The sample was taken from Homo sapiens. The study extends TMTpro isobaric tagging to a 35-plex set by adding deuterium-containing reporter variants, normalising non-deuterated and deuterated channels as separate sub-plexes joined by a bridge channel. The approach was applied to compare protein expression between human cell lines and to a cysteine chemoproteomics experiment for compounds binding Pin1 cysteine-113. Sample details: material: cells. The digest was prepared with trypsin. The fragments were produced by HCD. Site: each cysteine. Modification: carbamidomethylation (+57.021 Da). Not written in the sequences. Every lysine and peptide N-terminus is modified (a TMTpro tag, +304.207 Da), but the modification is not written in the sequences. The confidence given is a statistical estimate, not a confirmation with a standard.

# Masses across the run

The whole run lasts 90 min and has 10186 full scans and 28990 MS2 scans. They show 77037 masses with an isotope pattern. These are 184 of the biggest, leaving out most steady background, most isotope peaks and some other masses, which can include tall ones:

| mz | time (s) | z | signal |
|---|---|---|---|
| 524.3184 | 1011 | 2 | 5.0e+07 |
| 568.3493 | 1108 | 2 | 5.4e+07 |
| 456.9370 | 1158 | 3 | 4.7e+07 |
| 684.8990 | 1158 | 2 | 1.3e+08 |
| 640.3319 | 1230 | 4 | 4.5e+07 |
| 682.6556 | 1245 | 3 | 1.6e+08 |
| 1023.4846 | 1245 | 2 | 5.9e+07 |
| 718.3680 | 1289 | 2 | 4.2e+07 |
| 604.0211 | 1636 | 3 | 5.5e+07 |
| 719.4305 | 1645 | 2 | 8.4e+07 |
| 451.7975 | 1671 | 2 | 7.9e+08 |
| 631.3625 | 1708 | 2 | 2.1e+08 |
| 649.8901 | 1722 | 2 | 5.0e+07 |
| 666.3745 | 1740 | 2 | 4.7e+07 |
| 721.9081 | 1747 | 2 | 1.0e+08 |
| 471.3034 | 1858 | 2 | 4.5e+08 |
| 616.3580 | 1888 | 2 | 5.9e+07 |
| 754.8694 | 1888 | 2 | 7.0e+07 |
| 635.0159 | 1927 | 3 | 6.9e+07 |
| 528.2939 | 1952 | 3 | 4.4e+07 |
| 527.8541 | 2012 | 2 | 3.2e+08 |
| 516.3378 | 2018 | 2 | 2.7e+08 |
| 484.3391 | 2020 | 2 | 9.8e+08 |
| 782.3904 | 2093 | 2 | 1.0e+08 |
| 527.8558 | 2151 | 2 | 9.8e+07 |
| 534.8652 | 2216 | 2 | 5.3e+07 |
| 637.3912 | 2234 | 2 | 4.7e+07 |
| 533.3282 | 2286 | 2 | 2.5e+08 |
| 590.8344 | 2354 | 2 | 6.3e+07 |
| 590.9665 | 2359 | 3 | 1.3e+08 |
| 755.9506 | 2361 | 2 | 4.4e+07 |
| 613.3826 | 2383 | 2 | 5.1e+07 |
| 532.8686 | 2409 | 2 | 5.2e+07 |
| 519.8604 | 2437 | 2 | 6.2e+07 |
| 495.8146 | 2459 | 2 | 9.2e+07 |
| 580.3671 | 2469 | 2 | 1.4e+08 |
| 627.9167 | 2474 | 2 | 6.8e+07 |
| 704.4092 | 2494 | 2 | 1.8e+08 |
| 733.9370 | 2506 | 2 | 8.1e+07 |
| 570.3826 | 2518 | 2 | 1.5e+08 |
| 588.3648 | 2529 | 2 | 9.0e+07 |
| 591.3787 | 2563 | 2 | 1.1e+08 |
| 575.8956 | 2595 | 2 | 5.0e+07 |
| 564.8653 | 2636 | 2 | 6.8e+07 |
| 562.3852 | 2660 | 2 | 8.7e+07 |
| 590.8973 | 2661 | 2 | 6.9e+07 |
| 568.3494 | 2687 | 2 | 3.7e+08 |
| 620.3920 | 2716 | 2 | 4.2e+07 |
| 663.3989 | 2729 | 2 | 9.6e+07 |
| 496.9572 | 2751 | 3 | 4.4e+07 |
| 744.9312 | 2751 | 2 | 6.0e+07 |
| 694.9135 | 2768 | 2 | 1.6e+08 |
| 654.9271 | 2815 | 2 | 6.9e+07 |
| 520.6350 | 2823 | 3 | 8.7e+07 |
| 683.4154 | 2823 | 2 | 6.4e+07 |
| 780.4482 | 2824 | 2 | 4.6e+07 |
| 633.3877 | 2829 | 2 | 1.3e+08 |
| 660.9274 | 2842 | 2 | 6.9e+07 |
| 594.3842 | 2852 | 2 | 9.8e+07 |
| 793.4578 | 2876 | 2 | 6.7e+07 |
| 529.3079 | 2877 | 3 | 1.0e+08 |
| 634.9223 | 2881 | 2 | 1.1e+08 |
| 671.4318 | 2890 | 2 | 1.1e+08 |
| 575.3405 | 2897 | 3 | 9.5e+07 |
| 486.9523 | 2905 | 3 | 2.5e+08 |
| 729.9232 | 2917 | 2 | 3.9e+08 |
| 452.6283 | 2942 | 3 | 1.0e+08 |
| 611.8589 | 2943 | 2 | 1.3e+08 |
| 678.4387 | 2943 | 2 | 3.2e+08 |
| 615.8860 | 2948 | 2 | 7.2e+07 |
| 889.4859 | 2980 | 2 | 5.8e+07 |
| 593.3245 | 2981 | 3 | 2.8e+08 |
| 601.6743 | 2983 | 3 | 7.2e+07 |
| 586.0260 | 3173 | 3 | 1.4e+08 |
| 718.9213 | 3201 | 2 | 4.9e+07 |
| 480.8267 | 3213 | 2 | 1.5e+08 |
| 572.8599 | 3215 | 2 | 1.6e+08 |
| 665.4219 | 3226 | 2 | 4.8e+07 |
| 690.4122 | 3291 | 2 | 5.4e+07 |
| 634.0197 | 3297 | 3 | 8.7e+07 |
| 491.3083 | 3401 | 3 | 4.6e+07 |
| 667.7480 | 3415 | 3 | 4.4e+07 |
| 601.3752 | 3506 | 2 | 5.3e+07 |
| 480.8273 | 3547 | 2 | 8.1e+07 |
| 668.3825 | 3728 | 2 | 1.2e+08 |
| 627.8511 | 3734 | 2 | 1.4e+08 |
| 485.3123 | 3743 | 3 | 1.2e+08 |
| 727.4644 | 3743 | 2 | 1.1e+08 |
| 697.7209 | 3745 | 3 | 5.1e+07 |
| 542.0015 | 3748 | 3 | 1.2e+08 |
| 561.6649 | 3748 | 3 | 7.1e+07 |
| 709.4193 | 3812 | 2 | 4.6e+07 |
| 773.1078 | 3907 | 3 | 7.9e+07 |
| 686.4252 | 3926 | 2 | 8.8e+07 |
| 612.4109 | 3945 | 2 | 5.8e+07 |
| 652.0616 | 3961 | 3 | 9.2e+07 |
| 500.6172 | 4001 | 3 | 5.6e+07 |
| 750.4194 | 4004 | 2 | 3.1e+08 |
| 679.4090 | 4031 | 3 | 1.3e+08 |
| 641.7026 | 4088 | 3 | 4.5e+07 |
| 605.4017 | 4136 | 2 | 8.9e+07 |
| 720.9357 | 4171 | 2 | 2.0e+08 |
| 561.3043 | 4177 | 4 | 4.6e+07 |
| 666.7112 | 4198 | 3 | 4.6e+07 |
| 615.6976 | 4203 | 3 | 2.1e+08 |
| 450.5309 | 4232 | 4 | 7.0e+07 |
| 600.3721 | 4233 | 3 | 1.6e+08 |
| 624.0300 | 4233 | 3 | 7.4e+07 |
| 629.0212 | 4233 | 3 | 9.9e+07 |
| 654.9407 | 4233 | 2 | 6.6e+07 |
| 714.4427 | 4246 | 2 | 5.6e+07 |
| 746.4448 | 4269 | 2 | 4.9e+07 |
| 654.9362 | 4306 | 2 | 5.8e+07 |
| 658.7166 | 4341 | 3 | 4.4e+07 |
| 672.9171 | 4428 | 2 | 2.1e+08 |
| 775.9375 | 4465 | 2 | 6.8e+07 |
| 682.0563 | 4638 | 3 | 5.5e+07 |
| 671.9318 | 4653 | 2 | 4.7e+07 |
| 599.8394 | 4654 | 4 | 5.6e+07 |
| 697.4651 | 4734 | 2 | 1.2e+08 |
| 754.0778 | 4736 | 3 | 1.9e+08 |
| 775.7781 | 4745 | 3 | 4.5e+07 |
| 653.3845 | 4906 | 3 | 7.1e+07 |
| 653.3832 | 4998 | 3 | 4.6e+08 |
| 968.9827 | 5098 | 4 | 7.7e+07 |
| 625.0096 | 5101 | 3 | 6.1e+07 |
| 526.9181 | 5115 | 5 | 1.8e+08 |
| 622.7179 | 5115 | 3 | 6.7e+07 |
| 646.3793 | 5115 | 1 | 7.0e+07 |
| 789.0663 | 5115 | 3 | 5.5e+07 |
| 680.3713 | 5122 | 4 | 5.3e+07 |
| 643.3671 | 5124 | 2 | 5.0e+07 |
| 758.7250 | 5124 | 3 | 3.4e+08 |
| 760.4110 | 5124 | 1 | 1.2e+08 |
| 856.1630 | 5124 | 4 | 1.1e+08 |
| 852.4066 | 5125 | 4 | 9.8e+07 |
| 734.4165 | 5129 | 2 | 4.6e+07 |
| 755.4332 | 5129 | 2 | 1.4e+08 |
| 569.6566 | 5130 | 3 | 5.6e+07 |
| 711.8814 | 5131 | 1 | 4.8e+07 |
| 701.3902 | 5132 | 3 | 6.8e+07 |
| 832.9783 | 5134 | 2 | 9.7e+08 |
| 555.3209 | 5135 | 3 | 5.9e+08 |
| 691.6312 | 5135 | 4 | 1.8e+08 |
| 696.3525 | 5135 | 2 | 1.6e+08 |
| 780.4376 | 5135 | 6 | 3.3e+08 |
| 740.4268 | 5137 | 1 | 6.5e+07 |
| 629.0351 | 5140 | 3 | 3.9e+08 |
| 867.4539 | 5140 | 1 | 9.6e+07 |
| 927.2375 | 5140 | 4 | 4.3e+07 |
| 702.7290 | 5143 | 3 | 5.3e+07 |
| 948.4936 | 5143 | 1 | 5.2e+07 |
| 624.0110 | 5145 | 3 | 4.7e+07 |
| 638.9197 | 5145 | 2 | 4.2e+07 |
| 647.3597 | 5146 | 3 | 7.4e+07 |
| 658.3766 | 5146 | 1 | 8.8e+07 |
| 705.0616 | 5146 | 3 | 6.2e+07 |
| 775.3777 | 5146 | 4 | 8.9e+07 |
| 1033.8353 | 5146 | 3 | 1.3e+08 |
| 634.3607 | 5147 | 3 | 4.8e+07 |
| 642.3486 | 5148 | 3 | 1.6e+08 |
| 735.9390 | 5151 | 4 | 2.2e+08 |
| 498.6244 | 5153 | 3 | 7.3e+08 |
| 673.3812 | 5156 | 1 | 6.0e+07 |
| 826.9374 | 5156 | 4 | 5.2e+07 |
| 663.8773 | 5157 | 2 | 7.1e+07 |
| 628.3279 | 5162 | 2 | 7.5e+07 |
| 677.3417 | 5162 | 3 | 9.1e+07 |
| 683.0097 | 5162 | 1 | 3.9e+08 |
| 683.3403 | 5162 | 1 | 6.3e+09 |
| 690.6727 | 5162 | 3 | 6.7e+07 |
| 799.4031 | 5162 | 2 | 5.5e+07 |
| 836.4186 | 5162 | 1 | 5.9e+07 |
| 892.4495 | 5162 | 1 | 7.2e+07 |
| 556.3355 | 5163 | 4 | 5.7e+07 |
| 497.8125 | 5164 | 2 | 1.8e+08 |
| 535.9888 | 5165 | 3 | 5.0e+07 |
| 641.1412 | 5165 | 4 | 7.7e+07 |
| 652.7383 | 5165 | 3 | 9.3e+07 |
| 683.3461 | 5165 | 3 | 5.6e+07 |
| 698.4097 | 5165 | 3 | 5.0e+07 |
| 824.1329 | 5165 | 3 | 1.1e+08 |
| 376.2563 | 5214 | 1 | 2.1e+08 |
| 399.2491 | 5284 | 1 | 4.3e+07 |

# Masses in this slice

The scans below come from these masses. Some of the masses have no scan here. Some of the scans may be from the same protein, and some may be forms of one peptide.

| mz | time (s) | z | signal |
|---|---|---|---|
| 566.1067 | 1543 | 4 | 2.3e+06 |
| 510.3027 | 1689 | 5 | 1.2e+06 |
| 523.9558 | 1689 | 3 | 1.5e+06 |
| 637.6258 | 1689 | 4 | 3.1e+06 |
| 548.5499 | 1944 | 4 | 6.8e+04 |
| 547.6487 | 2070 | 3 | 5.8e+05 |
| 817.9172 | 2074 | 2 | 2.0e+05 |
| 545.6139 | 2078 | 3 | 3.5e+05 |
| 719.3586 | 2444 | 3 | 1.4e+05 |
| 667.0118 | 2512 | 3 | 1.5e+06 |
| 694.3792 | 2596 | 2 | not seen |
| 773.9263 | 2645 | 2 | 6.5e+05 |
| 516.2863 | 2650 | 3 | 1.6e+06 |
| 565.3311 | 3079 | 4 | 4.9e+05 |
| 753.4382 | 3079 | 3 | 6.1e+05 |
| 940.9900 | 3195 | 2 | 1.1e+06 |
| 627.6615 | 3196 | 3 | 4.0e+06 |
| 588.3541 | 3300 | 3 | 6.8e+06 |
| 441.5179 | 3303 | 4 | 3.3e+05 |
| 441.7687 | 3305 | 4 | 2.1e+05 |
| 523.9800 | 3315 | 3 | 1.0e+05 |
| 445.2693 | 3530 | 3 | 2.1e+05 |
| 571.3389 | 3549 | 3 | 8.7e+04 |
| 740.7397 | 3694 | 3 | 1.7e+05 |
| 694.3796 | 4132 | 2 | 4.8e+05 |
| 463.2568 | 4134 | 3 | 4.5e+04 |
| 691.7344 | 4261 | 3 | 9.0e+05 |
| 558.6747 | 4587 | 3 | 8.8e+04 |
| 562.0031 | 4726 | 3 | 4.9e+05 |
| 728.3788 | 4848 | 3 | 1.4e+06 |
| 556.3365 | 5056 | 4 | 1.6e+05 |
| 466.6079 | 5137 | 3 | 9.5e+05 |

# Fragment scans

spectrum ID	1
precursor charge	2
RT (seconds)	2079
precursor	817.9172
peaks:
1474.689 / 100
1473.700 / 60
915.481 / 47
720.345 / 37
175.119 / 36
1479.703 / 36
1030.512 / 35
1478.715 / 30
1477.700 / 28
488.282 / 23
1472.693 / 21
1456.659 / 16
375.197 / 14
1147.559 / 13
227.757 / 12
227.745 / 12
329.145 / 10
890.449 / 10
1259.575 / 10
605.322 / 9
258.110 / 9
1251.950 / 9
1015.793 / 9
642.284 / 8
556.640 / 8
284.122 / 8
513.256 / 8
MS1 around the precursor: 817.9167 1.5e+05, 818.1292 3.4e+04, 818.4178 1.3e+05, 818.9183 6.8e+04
Peak annotations: {"y1 +R": 175.119, "y3 +AE": 375.197, "y4 +I": 488.282, "y8": 915.481, "y9 +D": 1030.512, "y11 +ND": 1259.575, "b3 +AND": 605.322, "b4 +D": 720.345, "b6 +VA": 890.449, "b8 +QE": 1147.559, "internal-AQE": 329.145}
Top candidate: ANDDVAQEIAER
P(correct): 99%

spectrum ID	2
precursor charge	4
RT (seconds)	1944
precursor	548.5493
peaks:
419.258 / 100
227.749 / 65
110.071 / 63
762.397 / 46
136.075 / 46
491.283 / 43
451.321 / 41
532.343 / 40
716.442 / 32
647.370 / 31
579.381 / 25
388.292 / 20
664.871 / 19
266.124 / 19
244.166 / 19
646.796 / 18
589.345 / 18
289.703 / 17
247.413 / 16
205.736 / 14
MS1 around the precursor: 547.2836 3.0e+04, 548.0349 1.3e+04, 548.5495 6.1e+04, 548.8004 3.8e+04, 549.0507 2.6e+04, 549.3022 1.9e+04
Peak annotations: {"y1 +K": 451.321, "y2 +Q": 579.381, "y3 +H": 716.442, "y5 2+ +HQ": 491.283, "y8 2+ +AYL": 664.871, "b1 +N": 419.258, "b2 +L": 532.343, "b3 +D": 647.370, "b4 +D": 762.397, "internal-HQ": 266.124, "imm H": 110.071, "imm Y": 136.075}
Top candidate: NLDDTAYLHQHQK
P(correct): 99%

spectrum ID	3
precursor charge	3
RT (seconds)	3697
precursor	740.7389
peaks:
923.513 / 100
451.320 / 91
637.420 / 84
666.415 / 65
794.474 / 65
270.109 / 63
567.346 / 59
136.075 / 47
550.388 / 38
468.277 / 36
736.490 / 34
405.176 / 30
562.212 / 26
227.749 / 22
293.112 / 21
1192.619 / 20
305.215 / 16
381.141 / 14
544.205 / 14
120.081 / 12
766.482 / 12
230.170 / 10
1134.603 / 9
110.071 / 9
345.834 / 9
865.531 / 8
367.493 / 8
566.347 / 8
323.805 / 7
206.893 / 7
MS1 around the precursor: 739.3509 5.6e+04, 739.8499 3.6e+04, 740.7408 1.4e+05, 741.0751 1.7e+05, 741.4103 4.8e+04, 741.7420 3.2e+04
Peak annotations: {"y1 +K": 451.320, "y2 +V": 550.388, "y3 +S": 637.420, "y4 +V": 736.490, "y5 +E": 865.531, "b1 +Y": 468.277, "b2 +V": 567.346, "b3 +V": 666.415, "b4 +Q": 794.474, "b5 +E": 923.513, "b8 +PGD": 1192.619, "a4": 766.482, "internal-PGD": 270.109, "internal-YE": 293.112, "internal-PGDYE": 562.212, "imm Y": 136.075, "whole tag": 305.215}
Top candidate: YVVQEPGDYEVSVK
P(correct): 99%

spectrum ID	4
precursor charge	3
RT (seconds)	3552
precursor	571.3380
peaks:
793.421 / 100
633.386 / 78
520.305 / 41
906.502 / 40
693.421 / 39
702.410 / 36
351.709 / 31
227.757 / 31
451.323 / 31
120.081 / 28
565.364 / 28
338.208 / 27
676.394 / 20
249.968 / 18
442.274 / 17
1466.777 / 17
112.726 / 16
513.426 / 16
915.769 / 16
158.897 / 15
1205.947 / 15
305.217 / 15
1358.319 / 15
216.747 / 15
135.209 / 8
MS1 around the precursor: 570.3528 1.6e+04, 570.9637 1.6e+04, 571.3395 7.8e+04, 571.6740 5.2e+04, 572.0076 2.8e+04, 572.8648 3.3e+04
Peak annotations: {"y1 +K": 451.323, "y2 +N": 565.364, "y3 +Q": 693.421, "b2 +NT": 520.305, "b3 +L": 633.386, "b4 +C": 793.421, "b5 +L": 906.502, "y3-NH3": 676.394}
Top candidate: NTLCLIQNK
P(correct): 99%

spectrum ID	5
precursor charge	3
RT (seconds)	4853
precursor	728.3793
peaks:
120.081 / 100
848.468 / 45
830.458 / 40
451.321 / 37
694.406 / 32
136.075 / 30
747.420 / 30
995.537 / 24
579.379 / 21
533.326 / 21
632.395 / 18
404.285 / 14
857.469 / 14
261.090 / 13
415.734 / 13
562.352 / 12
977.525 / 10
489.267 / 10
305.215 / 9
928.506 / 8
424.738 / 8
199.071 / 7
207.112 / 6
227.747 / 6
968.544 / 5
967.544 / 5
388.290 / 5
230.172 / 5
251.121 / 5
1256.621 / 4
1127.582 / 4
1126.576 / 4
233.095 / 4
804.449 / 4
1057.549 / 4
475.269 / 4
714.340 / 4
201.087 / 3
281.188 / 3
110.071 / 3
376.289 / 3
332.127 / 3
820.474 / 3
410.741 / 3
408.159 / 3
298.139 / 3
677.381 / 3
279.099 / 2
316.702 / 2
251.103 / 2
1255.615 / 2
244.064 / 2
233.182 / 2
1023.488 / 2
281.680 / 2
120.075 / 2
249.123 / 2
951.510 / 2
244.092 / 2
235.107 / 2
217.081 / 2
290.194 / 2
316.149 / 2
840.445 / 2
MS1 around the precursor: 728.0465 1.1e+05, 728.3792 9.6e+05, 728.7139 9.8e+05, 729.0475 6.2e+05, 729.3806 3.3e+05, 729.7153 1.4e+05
Peak annotations: {"y1 +K": 451.321, "y2 +Q": 579.379, "y2 2+": 290.194, "y3 +D": 694.406, "y4 +Y": 857.469, "y5 +A": 928.506, "y6 +E": 1057.549, "b1 +V": 404.285, "b2 +E": 533.326, "b3 +V": 632.395, "b4 +D": 747.420, "b5 +T": 848.468, "b6 +F": 995.537, "b7 +M": 1126.576, "b8 +E": 1255.615, "y2-NH3": 562.352, "y2-NH3 2+": 281.680, "y3-NH3": 677.381, "y4-NH3": 840.445, "b5-H2O": 830.458, "b6-H2O": 977.525, "a1": 376.289, "a5": 820.474, "a6": 967.544, "internal-DT-H2O": 199.071, "internal-EA": 201.087, "internal-AY-CO": 207.112, "internal-DT": 217.081, "internal-ME-CO": 233.095, "internal-AY": 235.107, "internal-DQ": 244.092, "internal-TF": 249.123, "internal-YD-CO": 251.103, "internal-ME": 261.090, "internal-YD": 279.099, "internal-VDT-H2O": 298.139, "internal-VDT": 316.149, "internal-MEA": 332.127, "internal-FME": 408.159, "imm F": 120.081, "imm Y": 136.075, "whole tag": 305.215, "a6 isotope": 968.544, "b7 isotope": 1127.582}
Top candidate: VEVDTFMEAYDQK
P(correct): 99%

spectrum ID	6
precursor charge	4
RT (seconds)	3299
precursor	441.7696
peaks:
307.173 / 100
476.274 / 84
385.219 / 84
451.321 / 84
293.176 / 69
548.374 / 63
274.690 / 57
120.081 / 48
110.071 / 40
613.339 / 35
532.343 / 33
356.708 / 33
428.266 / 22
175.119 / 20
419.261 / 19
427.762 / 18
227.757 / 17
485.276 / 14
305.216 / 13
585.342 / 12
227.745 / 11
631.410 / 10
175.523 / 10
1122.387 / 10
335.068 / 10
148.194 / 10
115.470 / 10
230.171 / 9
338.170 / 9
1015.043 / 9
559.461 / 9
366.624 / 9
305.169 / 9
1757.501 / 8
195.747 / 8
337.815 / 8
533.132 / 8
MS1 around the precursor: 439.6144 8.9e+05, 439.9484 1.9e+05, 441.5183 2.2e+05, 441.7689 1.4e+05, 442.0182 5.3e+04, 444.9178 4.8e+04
Peak annotations: {"y1 +K": 451.321, "y2 +P": 548.374, "y2 2+": 274.690, "b1 +N": 419.261, "b3 +GH": 613.339, "b3 2+": 307.173, "b4 2+ +V": 356.708, "b5 2+ +G": 385.219, "b7 2+ +IS": 485.276, "a3": 585.342, "imm H": 110.071, "imm F": 120.081, "whole tag": 305.216}
Top candidate: NGHVGISFVPK selected as M+1
P(correct): 99%

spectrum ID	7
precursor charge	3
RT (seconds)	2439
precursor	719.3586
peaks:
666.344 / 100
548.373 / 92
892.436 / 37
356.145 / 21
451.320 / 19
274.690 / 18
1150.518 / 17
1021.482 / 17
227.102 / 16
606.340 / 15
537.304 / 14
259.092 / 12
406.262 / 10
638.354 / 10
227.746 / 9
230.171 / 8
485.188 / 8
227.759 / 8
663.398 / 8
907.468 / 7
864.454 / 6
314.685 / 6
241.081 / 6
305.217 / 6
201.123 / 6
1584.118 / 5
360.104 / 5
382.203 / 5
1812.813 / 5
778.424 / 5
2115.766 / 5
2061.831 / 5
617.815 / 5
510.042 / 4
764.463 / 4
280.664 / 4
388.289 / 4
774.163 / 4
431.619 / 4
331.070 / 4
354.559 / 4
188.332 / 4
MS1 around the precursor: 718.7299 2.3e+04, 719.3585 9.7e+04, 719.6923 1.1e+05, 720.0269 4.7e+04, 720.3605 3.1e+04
Peak annotations: {"y1 +K": 451.320, "y2 +P": 548.373, "y2 2+": 274.690, "y3 +D": 663.398, "y4 +D": 778.424, "y5 +E": 907.468, "b1 +T": 406.262, "b2 +M": 537.304, "b3 +E": 666.344, "b5 +PE": 892.436, "b6 +E": 1021.482, "b7 +E": 1150.518, "a3": 638.354, "internal-EP": 227.102, "internal-EE-H2O": 241.081, "internal-EE": 259.092, "internal-EPE": 356.145, "internal-EDD": 360.104, "internal-EPEE": 485.188, "whole tag": 305.217}
Top candidate: TMEPEEEVEDDPK
P(correct): 99%

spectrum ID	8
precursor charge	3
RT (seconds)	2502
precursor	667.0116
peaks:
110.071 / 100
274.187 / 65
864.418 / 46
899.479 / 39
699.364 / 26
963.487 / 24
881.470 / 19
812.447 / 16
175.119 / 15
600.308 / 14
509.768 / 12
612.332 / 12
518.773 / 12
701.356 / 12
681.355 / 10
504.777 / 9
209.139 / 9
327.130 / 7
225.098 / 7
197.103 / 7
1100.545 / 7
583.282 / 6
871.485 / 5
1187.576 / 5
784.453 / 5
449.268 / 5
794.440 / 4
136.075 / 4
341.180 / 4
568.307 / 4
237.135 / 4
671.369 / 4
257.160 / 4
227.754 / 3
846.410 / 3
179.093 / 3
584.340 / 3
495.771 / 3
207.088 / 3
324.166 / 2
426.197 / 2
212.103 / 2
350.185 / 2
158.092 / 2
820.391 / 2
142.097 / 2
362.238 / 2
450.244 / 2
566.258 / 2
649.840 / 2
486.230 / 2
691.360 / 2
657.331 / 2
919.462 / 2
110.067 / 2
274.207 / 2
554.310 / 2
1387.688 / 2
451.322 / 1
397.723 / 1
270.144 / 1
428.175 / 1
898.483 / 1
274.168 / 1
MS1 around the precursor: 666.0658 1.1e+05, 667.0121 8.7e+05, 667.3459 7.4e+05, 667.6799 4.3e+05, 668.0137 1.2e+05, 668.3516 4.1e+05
Peak annotations: {"y1 +R": 175.119, "y2 +V": 274.187, "y5 +PND": 600.308, "y6 +T": 701.356, "y7 +Y": 864.418, "y8 +V": 963.487, "y9 +H": 1100.545, "y10 +S": 1187.576, "y12 +SL": 1387.688, "b1 +G": 362.238, "b2 +S": 449.268, "b3 +Y": 612.332, "b4 +S": 699.364, "b5 +L": 812.447, "b6 +S": 899.479, "b7 2+ +H": 518.773, "b8 2+ +V": 568.307, "b9 2+ +Y": 649.840, "y1-NH3": 158.092, "y2-NH3": 257.160, "y4-NH3": 486.230, "y5-NH3": 583.282, "y7-H2O": 846.410, "b4-H2O": 681.355, "b5-H2O": 794.440, "b6-H2O": 881.470, "b7-H2O 2+": 509.768, "b10-H2O 2+": 691.360, "a3": 584.340, "a4": 671.369, "a5": 784.453, "a6": 871.485, "internal-SH-CO": 197.103, "internal-SH-H2O": 207.088, "internal-HV-CO": 209.139, "internal-PN": 212.103, "internal-SH": 225.098, "internal-HV": 237.135, "internal-SHV": 324.166, "internal-PND": 327.130, "internal-PNDV": 426.197, "internal-TPND": 428.175, "imm H": 110.071, "imm Y": 136.075}
Top candidate: GSYSLSHVYTPNDVR
P(correct): 99%

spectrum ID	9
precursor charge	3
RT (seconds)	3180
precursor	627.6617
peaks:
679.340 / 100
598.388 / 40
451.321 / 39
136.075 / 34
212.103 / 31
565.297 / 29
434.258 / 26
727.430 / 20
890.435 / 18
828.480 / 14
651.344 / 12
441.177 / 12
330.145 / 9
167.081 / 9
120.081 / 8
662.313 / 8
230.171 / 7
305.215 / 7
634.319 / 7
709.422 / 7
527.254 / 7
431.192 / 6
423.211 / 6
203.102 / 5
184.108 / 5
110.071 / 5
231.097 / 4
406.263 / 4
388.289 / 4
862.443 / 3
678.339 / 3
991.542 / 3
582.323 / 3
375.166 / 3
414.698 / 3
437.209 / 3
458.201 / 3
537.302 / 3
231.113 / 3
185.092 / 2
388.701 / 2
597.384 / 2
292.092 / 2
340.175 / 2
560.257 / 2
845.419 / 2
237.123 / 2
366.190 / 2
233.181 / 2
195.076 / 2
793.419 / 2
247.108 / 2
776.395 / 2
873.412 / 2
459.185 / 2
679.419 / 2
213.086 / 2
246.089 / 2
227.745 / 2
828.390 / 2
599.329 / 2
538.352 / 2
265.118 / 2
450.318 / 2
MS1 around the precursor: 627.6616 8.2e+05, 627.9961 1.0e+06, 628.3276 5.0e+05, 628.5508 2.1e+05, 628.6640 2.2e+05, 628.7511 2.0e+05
Peak annotations: {"y1 +K": 451.321, "y2 +F": 598.388, "y3 +E": 727.430, "y4 +T": 828.480, "y5 +Y": 991.542, "b1 +E": 434.258, "b2 +M": 565.297, "b3 +N": 679.340, "b4 +P": 776.395, "b5 +N": 890.435, "y3-H2O": 709.422, "b3-NH3": 662.313, "b5-NH3": 873.412, "a1": 406.263, "a2": 537.302, "a3": 651.344, "a5": 862.443, "internal-NP-CO": 184.108, "internal-TE-CO": 203.102, "internal-NP": 212.103, "internal-TE-H2O": 213.086, "internal-TE": 231.097, "internal-YT-CO": 237.123, "internal-MN": 246.089, "internal-YT-H2O": 247.108, "internal-YT": 265.118, "internal-PNY": 375.166, "imm F": 120.081, "imm Y": 136.075, "whole tag": 305.215}
Top candidate: EMNPNYTEFK
P(correct): 99%

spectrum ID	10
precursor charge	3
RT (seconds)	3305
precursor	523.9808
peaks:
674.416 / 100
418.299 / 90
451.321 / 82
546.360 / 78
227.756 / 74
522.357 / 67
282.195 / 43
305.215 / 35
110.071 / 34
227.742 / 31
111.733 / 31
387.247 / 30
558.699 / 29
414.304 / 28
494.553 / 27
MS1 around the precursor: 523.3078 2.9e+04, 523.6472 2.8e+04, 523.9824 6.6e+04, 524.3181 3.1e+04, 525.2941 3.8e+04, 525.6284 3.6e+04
Peak annotations: {"y1 +K": 451.321, "y2 +A": 522.357, "b1 +L": 418.299, "b2 +Q": 546.360, "b3 +Q": 674.416, "whole tag": 305.215}
Top candidate: LQQVM[+15.9949]QAK
P(correct): 99%

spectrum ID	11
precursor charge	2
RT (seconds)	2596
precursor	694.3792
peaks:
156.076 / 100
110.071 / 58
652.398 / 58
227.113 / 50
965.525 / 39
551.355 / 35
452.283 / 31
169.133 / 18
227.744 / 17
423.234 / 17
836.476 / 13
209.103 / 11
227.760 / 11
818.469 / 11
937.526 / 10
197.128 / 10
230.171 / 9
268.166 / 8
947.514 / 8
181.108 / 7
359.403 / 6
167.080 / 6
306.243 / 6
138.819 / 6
Peak annotations: {"y1 +H": 156.076, "y2 +A": 227.113, "y4 +PV": 423.234, "b1 +F": 452.283, "b2 +V": 551.355, "b3 +T": 652.398, "b5 +PS": 836.476, "b6 +E": 965.525, "y2-H2O": 209.103, "b5-H2O": 818.469, "b6-H2O": 947.514, "a6": 937.526, "internal-PV-CO": 169.133, "internal-PV": 197.128, "internal-PVA": 268.166, "imm H": 110.071}
Top candidate: FVTPSEPVAH
P(correct): 99%

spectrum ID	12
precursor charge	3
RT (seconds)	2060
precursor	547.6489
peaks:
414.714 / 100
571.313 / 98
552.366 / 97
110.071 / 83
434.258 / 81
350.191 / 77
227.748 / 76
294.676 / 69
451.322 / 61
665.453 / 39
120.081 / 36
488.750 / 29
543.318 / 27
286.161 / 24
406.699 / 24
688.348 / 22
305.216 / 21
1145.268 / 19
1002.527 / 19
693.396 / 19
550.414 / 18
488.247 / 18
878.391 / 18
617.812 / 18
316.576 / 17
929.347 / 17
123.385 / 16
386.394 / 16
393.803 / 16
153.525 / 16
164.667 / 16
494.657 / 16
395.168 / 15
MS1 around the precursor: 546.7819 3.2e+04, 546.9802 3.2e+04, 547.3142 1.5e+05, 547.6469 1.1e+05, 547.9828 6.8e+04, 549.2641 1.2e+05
Peak annotations: {"y1 +K": 451.322, "y2 +T": 552.366, "y3 +L": 665.453, "b1 +E": 434.258, "b2 +H": 571.313, "b2 2+": 286.161, "b3 2+ +Q": 350.191, "b4 2+ +E": 414.714, "b5 2+ +F": 488.247, "a2": 543.318, "internal-HQE": 395.168, "imm H": 110.071, "imm F": 120.081, "whole tag": 305.216, "b5 2+ isotope": 488.750}
Top candidate: EHQEFLTK selected as M+1
P(correct): 99%

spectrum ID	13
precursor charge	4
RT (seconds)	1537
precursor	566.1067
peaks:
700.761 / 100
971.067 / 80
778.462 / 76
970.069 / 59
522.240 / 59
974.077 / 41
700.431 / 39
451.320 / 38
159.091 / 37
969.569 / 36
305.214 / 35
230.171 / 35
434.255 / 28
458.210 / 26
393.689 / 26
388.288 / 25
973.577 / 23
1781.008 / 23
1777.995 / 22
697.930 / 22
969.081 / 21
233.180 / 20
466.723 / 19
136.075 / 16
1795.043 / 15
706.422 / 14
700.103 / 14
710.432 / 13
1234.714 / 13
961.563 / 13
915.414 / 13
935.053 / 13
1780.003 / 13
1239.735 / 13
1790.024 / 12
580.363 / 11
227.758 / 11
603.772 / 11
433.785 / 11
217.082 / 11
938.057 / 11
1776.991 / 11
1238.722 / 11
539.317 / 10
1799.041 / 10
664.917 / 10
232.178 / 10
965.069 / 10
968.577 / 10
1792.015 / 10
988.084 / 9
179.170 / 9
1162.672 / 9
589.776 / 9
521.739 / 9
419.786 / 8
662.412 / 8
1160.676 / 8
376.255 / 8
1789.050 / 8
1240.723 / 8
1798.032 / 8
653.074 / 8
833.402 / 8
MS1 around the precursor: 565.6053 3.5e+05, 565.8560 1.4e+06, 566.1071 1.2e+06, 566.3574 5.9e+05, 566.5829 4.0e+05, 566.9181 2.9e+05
Peak annotations: {"y1 +K": 451.320, "y2 +E": 580.363, "y4 +PT": 778.462, "y7 2+ +PSK": 697.930, "b1 +E": 434.255, "b2 2+ +K": 433.785, "whole tag": 305.214}
Top candidate: EKPSKPTEK selected as M+1
P(correct): 80%
Alternatives: something else [20%]

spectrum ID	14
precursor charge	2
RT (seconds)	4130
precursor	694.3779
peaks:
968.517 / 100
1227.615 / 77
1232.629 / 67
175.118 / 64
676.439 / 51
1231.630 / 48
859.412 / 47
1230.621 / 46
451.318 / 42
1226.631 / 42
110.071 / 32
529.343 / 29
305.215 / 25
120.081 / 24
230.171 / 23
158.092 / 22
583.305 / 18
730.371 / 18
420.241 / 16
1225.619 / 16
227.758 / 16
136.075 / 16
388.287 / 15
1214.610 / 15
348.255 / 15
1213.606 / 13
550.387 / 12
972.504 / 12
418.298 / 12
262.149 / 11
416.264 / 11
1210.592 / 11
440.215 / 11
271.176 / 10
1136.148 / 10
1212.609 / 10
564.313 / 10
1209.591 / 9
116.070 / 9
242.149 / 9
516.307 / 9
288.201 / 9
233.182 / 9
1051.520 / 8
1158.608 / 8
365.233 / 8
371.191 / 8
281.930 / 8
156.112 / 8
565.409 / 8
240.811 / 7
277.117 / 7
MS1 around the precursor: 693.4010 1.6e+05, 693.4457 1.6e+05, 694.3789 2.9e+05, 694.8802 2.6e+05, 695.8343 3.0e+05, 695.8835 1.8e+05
Peak annotations: {"y1 +R": 175.118, "y2 +I": 288.201, "y3 +Q": 416.264, "y4 +I": 529.343, "y7 +YFE": 968.517, "b1 +D": 420.241, "b2 +Y": 583.305, "b3 +F": 730.371, "b4 +E": 859.412, "b5 +I": 972.504, "y1-NH3": 158.092, "y2-NH3": 271.176, "internal-EIQ": 371.191, "imm F": 120.081, "imm Y": 136.075, "whole tag": 305.215}
Top candidate: DYFEIQIR
P(correct): 99%

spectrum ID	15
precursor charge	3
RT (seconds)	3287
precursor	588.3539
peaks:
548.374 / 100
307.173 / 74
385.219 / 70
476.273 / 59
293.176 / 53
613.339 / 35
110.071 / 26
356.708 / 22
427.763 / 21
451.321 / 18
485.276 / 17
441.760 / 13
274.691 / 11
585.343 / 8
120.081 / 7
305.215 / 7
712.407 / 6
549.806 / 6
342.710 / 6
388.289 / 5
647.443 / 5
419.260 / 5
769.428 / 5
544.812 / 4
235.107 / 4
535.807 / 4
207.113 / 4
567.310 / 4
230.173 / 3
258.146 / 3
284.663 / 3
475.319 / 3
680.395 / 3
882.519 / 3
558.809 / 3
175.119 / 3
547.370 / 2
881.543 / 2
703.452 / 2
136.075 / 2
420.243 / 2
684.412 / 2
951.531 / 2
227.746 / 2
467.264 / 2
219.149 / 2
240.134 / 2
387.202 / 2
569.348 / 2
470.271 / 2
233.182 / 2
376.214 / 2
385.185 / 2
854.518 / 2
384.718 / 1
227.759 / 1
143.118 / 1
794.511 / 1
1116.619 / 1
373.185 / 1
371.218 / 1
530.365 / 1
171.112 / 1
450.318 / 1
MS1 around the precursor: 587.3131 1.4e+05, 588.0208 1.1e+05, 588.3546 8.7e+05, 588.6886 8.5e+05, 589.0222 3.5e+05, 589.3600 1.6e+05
Peak annotations: {"y1 +K": 451.321, "y2 +P": 548.374, "y2 2+": 274.691, "y3 +V": 647.443, "y4 +F": 794.511, "y5 +S": 881.543, "b1 +N": 419.260, "b3 +GH": 613.339, "b3 2+": 307.173, "b4 +V": 712.407, "b4 2+": 356.708, "b5 +G": 769.428, "b5 2+": 385.219, "b6 +I": 882.519, "b6 2+": 441.760, "b7 2+ +S": 485.276, "b8 +F": 1116.619, "b8 2+": 558.809, "y2-H2O": 530.365, "b5-H2O 2+": 376.214, "b7-H2O": 951.531, "b8-H2O 2+": 549.806, "a3": 585.343, "a4": 684.412, "a6": 854.518, "internal-GI-CO": 143.118, "internal-GI": 171.112, "internal-SF-CO": 207.113, "internal-SF": 235.107, "internal-GIS-H2O": 240.134, "internal-GIS": 258.146, "imm H": 110.071, "imm F": 120.081, "whole tag": 305.215}
Top candidate: NGHVGISFVPK
P(correct): 99%

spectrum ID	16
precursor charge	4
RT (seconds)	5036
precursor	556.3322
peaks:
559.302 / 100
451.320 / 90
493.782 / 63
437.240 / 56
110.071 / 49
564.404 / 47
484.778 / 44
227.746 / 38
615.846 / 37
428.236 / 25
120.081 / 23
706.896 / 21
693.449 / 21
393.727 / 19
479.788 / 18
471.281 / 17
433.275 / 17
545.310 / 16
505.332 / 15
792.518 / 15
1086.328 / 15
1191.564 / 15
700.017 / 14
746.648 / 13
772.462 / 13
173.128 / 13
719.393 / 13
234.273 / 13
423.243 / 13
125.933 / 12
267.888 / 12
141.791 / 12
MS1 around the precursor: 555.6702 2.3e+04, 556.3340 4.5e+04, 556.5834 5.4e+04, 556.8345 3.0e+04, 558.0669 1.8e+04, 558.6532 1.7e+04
Peak annotations: {"y1 +K": 451.320, "y2 +L": 564.404, "y3 +E": 693.449, "y4 +V": 792.518, "b2 +TV": 505.332, "b5 2+ +HSG": 393.727, "b6 2+ +S": 437.240, "b7 2+ +L": 493.782, "b8 2+ +M": 559.302, "b9 2+ +L": 615.846, "b6-H2O 2+": 428.236, "b7-H2O 2+": 484.778, "b11-H2O 2+": 706.896, "imm H": 110.071}
Top candidate: TVHSGSLMLVTVELK
P(correct): 99%

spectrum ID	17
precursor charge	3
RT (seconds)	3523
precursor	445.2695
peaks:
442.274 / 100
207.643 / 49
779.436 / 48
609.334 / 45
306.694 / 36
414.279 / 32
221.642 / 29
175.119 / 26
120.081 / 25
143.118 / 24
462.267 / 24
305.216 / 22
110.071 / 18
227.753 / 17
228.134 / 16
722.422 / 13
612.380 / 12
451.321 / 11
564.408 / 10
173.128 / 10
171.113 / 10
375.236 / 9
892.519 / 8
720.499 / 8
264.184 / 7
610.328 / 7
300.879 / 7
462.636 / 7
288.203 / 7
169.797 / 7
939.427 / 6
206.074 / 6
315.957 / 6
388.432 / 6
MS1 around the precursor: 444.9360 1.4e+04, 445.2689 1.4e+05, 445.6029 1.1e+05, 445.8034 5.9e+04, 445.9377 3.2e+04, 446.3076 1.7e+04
Peak annotations: {"y1 +R": 175.119, "y2 +L": 288.203, "y3 +S": 375.236, "y4 +S": 462.267, "y5 +F": 609.334, "y6 +L": 722.422, "y7 +G": 779.436, "y8 +I": 892.519, "b1 +H": 442.274, "b1 2+": 221.642, "b3 +IG": 612.380, "b3 2+": 306.694, "a1": 414.279, "internal-IG-CO": 143.118, "internal-IG": 171.113, "imm H": 110.071, "imm F": 120.081, "whole tag": 305.216}
Top candidate: HIGLFSSLR
P(correct): 99%

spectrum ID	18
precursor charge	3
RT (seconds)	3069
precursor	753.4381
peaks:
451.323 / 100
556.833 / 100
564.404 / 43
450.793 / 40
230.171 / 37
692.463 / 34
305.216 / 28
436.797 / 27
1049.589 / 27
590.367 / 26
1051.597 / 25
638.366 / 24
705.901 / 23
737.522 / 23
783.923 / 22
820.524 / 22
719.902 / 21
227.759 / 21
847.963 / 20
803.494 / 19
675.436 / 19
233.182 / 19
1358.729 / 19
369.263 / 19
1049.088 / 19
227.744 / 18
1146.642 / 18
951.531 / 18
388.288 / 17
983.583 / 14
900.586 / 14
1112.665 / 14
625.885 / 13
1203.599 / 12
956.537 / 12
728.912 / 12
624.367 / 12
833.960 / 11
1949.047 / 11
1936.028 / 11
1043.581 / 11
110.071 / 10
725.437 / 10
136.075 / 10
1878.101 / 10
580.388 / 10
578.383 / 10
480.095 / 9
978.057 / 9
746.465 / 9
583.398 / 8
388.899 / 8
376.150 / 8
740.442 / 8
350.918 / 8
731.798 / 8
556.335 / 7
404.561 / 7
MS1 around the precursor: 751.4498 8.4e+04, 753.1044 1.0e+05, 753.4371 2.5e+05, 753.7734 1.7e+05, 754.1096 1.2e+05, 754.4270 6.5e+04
Peak annotations: {"y1 +K": 451.323, "y2 +I": 564.404, "y3 +Q": 692.463, "y4 +Q": 820.524, "y5 +Y": 983.583, "y6 +Y": 1146.642, "y8 +PD": 1358.729, "b1 +K": 737.522, "b1 2+": 369.263, "b2 +Y": 900.586, "b2 2+": 450.793, "b4 +PD": 1112.665, "b4 2+": 556.833, "b5 2+ +Y": 638.366, "b6 2+ +Y": 719.902, "b7 2+ +Q": 783.923, "b8 2+ +Q": 847.963, "y3-NH3": 675.436, "y4-NH3": 803.494, "internal-YPD": 376.150, "imm Y": 136.075, "whole tag": 305.216}
Top candidate: KYPDYYQQIK
P(correct): 99%

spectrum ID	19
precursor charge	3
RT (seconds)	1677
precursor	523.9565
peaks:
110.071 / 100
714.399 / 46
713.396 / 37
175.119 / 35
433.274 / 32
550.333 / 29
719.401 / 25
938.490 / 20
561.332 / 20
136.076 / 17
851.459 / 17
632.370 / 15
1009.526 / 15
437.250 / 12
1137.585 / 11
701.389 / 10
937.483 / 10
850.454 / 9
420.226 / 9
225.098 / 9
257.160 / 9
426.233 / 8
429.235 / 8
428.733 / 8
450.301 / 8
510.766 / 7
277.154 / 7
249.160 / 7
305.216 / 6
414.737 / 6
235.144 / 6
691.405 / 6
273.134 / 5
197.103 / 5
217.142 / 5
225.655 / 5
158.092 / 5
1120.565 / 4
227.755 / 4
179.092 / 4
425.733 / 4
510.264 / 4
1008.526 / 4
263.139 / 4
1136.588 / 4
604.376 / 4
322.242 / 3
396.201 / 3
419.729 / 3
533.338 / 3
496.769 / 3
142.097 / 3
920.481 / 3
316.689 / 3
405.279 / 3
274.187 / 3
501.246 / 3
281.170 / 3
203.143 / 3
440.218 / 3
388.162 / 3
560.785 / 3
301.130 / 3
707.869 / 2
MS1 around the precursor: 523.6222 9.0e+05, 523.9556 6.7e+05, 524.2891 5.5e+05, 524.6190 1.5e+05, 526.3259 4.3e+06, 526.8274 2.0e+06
Peak annotations: {"y1 +R": 175.119, "y2 +V": 274.187, "y3 +Y": 437.250, "y4 +L": 550.333, "y5 +Y": 713.396, "y6 +H": 850.454, "y6 2+": 425.733, "y7 +S": 937.483, "y8 +A": 1008.526, "y9 +Q": 1136.588, "b1 +Q": 433.274, "b2 +Q": 561.332, "b3 +A": 632.370, "b4 +S": 719.401, "b5 2+ +H": 428.733, "b6 2+ +Y": 510.264, "y1-NH3": 158.092, "y2-NH3": 257.160, "y3-NH3": 420.226, "b4-H2O": 701.389, "b5-H2O 2+": 419.729, "a1": 405.279, "a2": 533.338, "a3": 604.376, "a4": 691.405, "internal-SH-CO": 197.103, "internal-SH": 225.098, "internal-YV-CO": 235.144, "internal-YL-CO": 249.160, "internal-YV": 263.139, "internal-HY-CO": 273.134, "internal-YL": 277.154, "internal-HY": 301.130, "internal-SHY": 388.162, "internal-YLY": 440.218, "internal-SHYL": 501.246, "imm H": 110.071, "imm Y": 136.076, "whole tag": 305.216, "y6 2+ isotope": 426.233, "b5 2+ isotope": 429.235, "b6 2+ isotope": 510.766, "y5 isotope": 714.399, "y6 isotope": 851.459, "y7 isotope": 938.490, "y8 isotope": 1009.526, "y9 isotope": 1137.585}
Top candidate: QQASHYLYVR selected as M+1
P(correct): 99%

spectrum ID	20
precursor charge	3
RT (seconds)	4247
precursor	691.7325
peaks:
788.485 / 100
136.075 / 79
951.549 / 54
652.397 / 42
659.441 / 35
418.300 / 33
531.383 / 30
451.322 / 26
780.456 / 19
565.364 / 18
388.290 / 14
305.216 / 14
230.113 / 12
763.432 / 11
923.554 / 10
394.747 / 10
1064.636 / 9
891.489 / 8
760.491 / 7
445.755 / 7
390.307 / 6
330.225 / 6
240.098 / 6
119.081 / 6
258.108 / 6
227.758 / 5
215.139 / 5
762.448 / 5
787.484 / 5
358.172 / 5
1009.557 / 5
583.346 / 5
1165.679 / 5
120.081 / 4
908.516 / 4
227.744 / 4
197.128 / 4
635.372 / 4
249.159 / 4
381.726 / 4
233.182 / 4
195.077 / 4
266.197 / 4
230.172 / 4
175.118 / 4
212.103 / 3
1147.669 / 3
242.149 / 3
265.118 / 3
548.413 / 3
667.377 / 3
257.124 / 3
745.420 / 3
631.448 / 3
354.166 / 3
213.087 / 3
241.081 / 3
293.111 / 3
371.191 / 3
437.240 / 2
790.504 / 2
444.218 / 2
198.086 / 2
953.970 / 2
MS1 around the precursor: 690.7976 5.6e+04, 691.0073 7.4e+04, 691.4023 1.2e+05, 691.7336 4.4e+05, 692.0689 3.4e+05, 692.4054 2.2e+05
Peak annotations: {"y1 +K": 451.322, "y2 +N": 565.364, "y3 +S": 652.397, "y4 +Q": 780.456, "y5 +Q": 908.516, "y6 +T": 1009.557, "b1 +I": 418.300, "b2 +L": 531.383, "b3 +Q": 659.441, "b4 +E": 788.485, "b5 +Y": 951.549, "b6 +I": 1064.636, "b7 +T": 1165.679, "y3-NH3": 635.372, "y4-H2O": 762.448, "y4-NH3": 763.432, "y4-H2O 2+": 381.726, "y5-NH3": 891.489, "y5-H2O 2+": 445.755, "b7-H2O": 1147.669, "a1": 390.307, "a3": 631.448, "a4": 760.491, "a5": 923.554, "internal-IT-H2O": 197.128, "internal-TQ-H2O": 212.103, "internal-IT": 215.139, "internal-TQ": 230.113, "internal-QE-H2O": 240.098, "internal-LQ": 242.149, "internal-QQ": 257.124, "internal-QE": 258.108, "internal-EY-CO": 265.118, "internal-EY": 293.111, "internal-TQQ": 358.172, "internal-LQE": 371.191, "imm Y": 136.075, "whole tag": 305.216}
Top candidate: ILQEYITQQSNK
P(correct): 99%

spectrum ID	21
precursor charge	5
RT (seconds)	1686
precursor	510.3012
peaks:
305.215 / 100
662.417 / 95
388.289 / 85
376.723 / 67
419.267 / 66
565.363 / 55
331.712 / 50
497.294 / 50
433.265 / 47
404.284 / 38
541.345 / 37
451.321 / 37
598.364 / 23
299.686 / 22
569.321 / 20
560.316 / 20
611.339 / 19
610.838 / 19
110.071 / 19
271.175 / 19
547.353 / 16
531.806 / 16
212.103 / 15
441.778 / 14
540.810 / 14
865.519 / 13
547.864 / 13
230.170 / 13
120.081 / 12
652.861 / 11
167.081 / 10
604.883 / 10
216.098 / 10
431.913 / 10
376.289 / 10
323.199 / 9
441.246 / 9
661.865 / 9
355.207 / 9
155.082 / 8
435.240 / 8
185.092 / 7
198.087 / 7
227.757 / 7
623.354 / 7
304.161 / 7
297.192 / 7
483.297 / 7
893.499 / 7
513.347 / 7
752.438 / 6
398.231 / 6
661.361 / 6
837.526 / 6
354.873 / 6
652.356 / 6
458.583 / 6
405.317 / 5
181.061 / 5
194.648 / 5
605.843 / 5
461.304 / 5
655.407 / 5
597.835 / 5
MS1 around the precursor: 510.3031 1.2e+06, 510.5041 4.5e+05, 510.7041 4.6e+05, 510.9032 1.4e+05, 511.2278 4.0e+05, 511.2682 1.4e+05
Peak annotations: {"y1 +K": 451.321, "y2 +N": 565.363, "y3 +P": 662.417, "y3 2+": 331.712, "y4 2+ +K": 547.864, "y5 2+ +N": 604.883, "y6 2+ +T": 655.407, "b1 +V": 404.284, "b2 +H": 541.345, "b2 2+": 271.175, "b3 +G": 598.364, "b3 2+": 299.686, "b5 +PG": 752.438, "b5 2+": 376.723, "b6 +I": 865.519, "b6 2+": 433.265, "b7 2+ +Q": 497.294, "b8 2+ +S": 540.810, "b9 2+ +G": 569.321, "y2-H2O": 547.353, "y3-NH3 2+": 323.199, "b8-H2O 2+": 531.806, "b9-H2O 2+": 560.316, "b10-H2O 2+": 610.838, "b11-H2O 2+": 661.361, "a1": 376.289, "a2": 513.347, "a6": 837.526, "internal-GP": 155.082, "internal-QS-H2O": 198.087, "internal-PN": 212.103, "internal-QS": 216.098, "imm H": 110.071, "whole tag": 305.215, "b10-H2O 2+ isotope": 611.339, "b11-H2O 2+ isotope": 661.865}
Top candidate: VHGPGIQSGTTNKPNK
P(correct): 99%

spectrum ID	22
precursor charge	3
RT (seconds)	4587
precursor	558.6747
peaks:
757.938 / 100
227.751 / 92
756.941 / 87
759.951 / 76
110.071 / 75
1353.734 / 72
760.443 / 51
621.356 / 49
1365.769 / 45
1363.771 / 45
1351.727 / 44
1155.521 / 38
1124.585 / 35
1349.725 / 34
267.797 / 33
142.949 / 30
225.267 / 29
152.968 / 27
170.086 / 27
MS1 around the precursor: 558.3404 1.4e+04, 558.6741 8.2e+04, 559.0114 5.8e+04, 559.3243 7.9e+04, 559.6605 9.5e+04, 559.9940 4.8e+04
Peak annotations: nothing assigned
Top candidate: none found

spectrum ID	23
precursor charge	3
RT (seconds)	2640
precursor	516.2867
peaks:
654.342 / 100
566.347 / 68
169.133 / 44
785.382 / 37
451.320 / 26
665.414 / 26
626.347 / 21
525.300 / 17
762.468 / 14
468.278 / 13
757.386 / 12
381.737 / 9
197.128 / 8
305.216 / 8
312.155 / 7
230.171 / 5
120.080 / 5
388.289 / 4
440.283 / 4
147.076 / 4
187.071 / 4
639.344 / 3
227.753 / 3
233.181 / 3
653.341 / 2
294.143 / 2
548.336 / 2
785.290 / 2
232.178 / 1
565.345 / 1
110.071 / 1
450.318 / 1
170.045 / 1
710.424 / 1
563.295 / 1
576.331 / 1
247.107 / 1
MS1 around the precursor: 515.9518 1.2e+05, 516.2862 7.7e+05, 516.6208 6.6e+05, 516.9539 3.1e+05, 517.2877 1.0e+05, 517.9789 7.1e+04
Peak annotations: {"y1 +K": 451.320, "y2 +D": 566.347, "y3 +V": 665.414, "y4 +P": 762.468, "y4 2+": 381.737, "b1 +Y": 468.278, "b2 +G": 525.300, "b3 +E": 654.342, "b4 +M": 785.382, "y2-H2O": 548.336, "a1": 440.283, "a3": 626.347, "a4": 757.386, "internal-PV-CO": 169.133, "internal-GE": 187.071, "internal-PV": 197.128, "internal-PVD": 312.155, "whole tag": 305.216}
Top candidate: YGEMPVDK
P(correct): 99%

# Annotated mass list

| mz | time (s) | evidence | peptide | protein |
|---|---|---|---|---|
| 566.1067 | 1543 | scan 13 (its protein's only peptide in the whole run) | EKPSKPTEK selected as M+1 (uncertain) | CAST, if the peptide is right (rests on one peptide) |
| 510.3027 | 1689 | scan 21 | VHGPGIQSGTTNKPNK | FLNA |
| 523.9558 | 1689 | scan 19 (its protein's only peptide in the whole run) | QQASHYLYVR selected as M+1 | RRP7A (rests on one peptide) |
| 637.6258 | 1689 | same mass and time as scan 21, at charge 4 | VHGPGIQSGTTNKPNK | FLNA |
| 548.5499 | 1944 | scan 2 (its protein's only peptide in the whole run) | NLDDTAYLHQHQK | ZNF417 (or a close relative) (rests on one peptide) |
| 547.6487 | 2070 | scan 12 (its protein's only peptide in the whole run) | EHQEFLTK selected as M+1 | CENPF (rests on one peptide) |
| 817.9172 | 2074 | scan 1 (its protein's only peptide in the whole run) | ANDDVAQEIAER | POGLUT1 (rests on one peptide) |
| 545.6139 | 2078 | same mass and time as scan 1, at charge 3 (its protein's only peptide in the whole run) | ANDDVAQEIAER | POGLUT1 (rests on one peptide) |
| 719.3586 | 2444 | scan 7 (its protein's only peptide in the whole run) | TMEPEEEVEDDPK | TBX3 (rests on one peptide) |
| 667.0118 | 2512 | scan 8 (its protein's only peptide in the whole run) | GSYSLSHVYTPNDVR | HEXB (rests on one peptide) |
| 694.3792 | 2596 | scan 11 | FVTPSEPVAH | IRS4 |
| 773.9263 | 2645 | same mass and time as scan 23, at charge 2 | YGEMPVDK | ILK |
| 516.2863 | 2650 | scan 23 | YGEMPVDK | ILK |
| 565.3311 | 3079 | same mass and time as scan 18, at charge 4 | KYPDYYQQIK | PBRM1 |
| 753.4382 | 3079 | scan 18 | KYPDYYQQIK | PBRM1 |
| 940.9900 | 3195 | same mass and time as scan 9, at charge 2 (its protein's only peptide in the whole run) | EMNPNYTEFK | GSK3B (or a close relative) (rests on one peptide) |
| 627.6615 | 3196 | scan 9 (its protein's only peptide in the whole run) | EMNPNYTEFK | GSK3B (or a close relative) (rests on one peptide) |
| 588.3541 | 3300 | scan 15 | NGHVGISFVPK | FLNA |
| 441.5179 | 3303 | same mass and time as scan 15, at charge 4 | NGHVGISFVPK | FLNA |
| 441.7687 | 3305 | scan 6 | NGHVGISFVPK selected as M+1 | FLNA |
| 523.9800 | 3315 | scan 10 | LQQVM[+15.9949]QAK | PBRM1 |
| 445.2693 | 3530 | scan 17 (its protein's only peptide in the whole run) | HIGLFSSLR | PGAP4 (rests on one peptide) |
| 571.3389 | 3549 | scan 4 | NTLCLIQNK | CLUAP1 |
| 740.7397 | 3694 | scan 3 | YVVQEPGDYEVSVK | FLNA |
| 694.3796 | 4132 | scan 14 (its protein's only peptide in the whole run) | DYFEIQIR | RNF14 (rests on one peptide) |
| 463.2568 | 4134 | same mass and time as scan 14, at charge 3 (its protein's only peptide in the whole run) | DYFEIQIR | RNF14 (rests on one peptide) |
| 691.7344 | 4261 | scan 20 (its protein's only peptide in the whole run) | ILQEYITQQSNK | AP1M2 (rests on one peptide) |
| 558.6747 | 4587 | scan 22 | not assigned | - |
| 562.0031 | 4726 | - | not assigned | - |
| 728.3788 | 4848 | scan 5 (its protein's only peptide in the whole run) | VEVDTFMEAYDQK | RRP7A (rests on one peptide) |
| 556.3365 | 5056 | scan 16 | TVHSGSLMLVTVELK | AP3B1 |
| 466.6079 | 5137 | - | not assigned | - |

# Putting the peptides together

- Scans 3, 6, 15 and 21: 3 peptides of Filamin-A (FLNA, P21333). These scans cover residues 1360-1375, 2004-2014 and 2297-2310 of its 2647 residues.
- Scans 5 and 19: 2 peptides of Ribosomal RNA-processing protein 7 homolog A (RRP7A, Q9Y3A4). These scans cover residues 34-43 and 171-183 of its 280 residues.
- Scans 10 and 18: 2 peptides of Protein polybromo-1 (PBRM1, Q86U86). These scans cover residues 416-425 and 476-483 of its 1689 residues.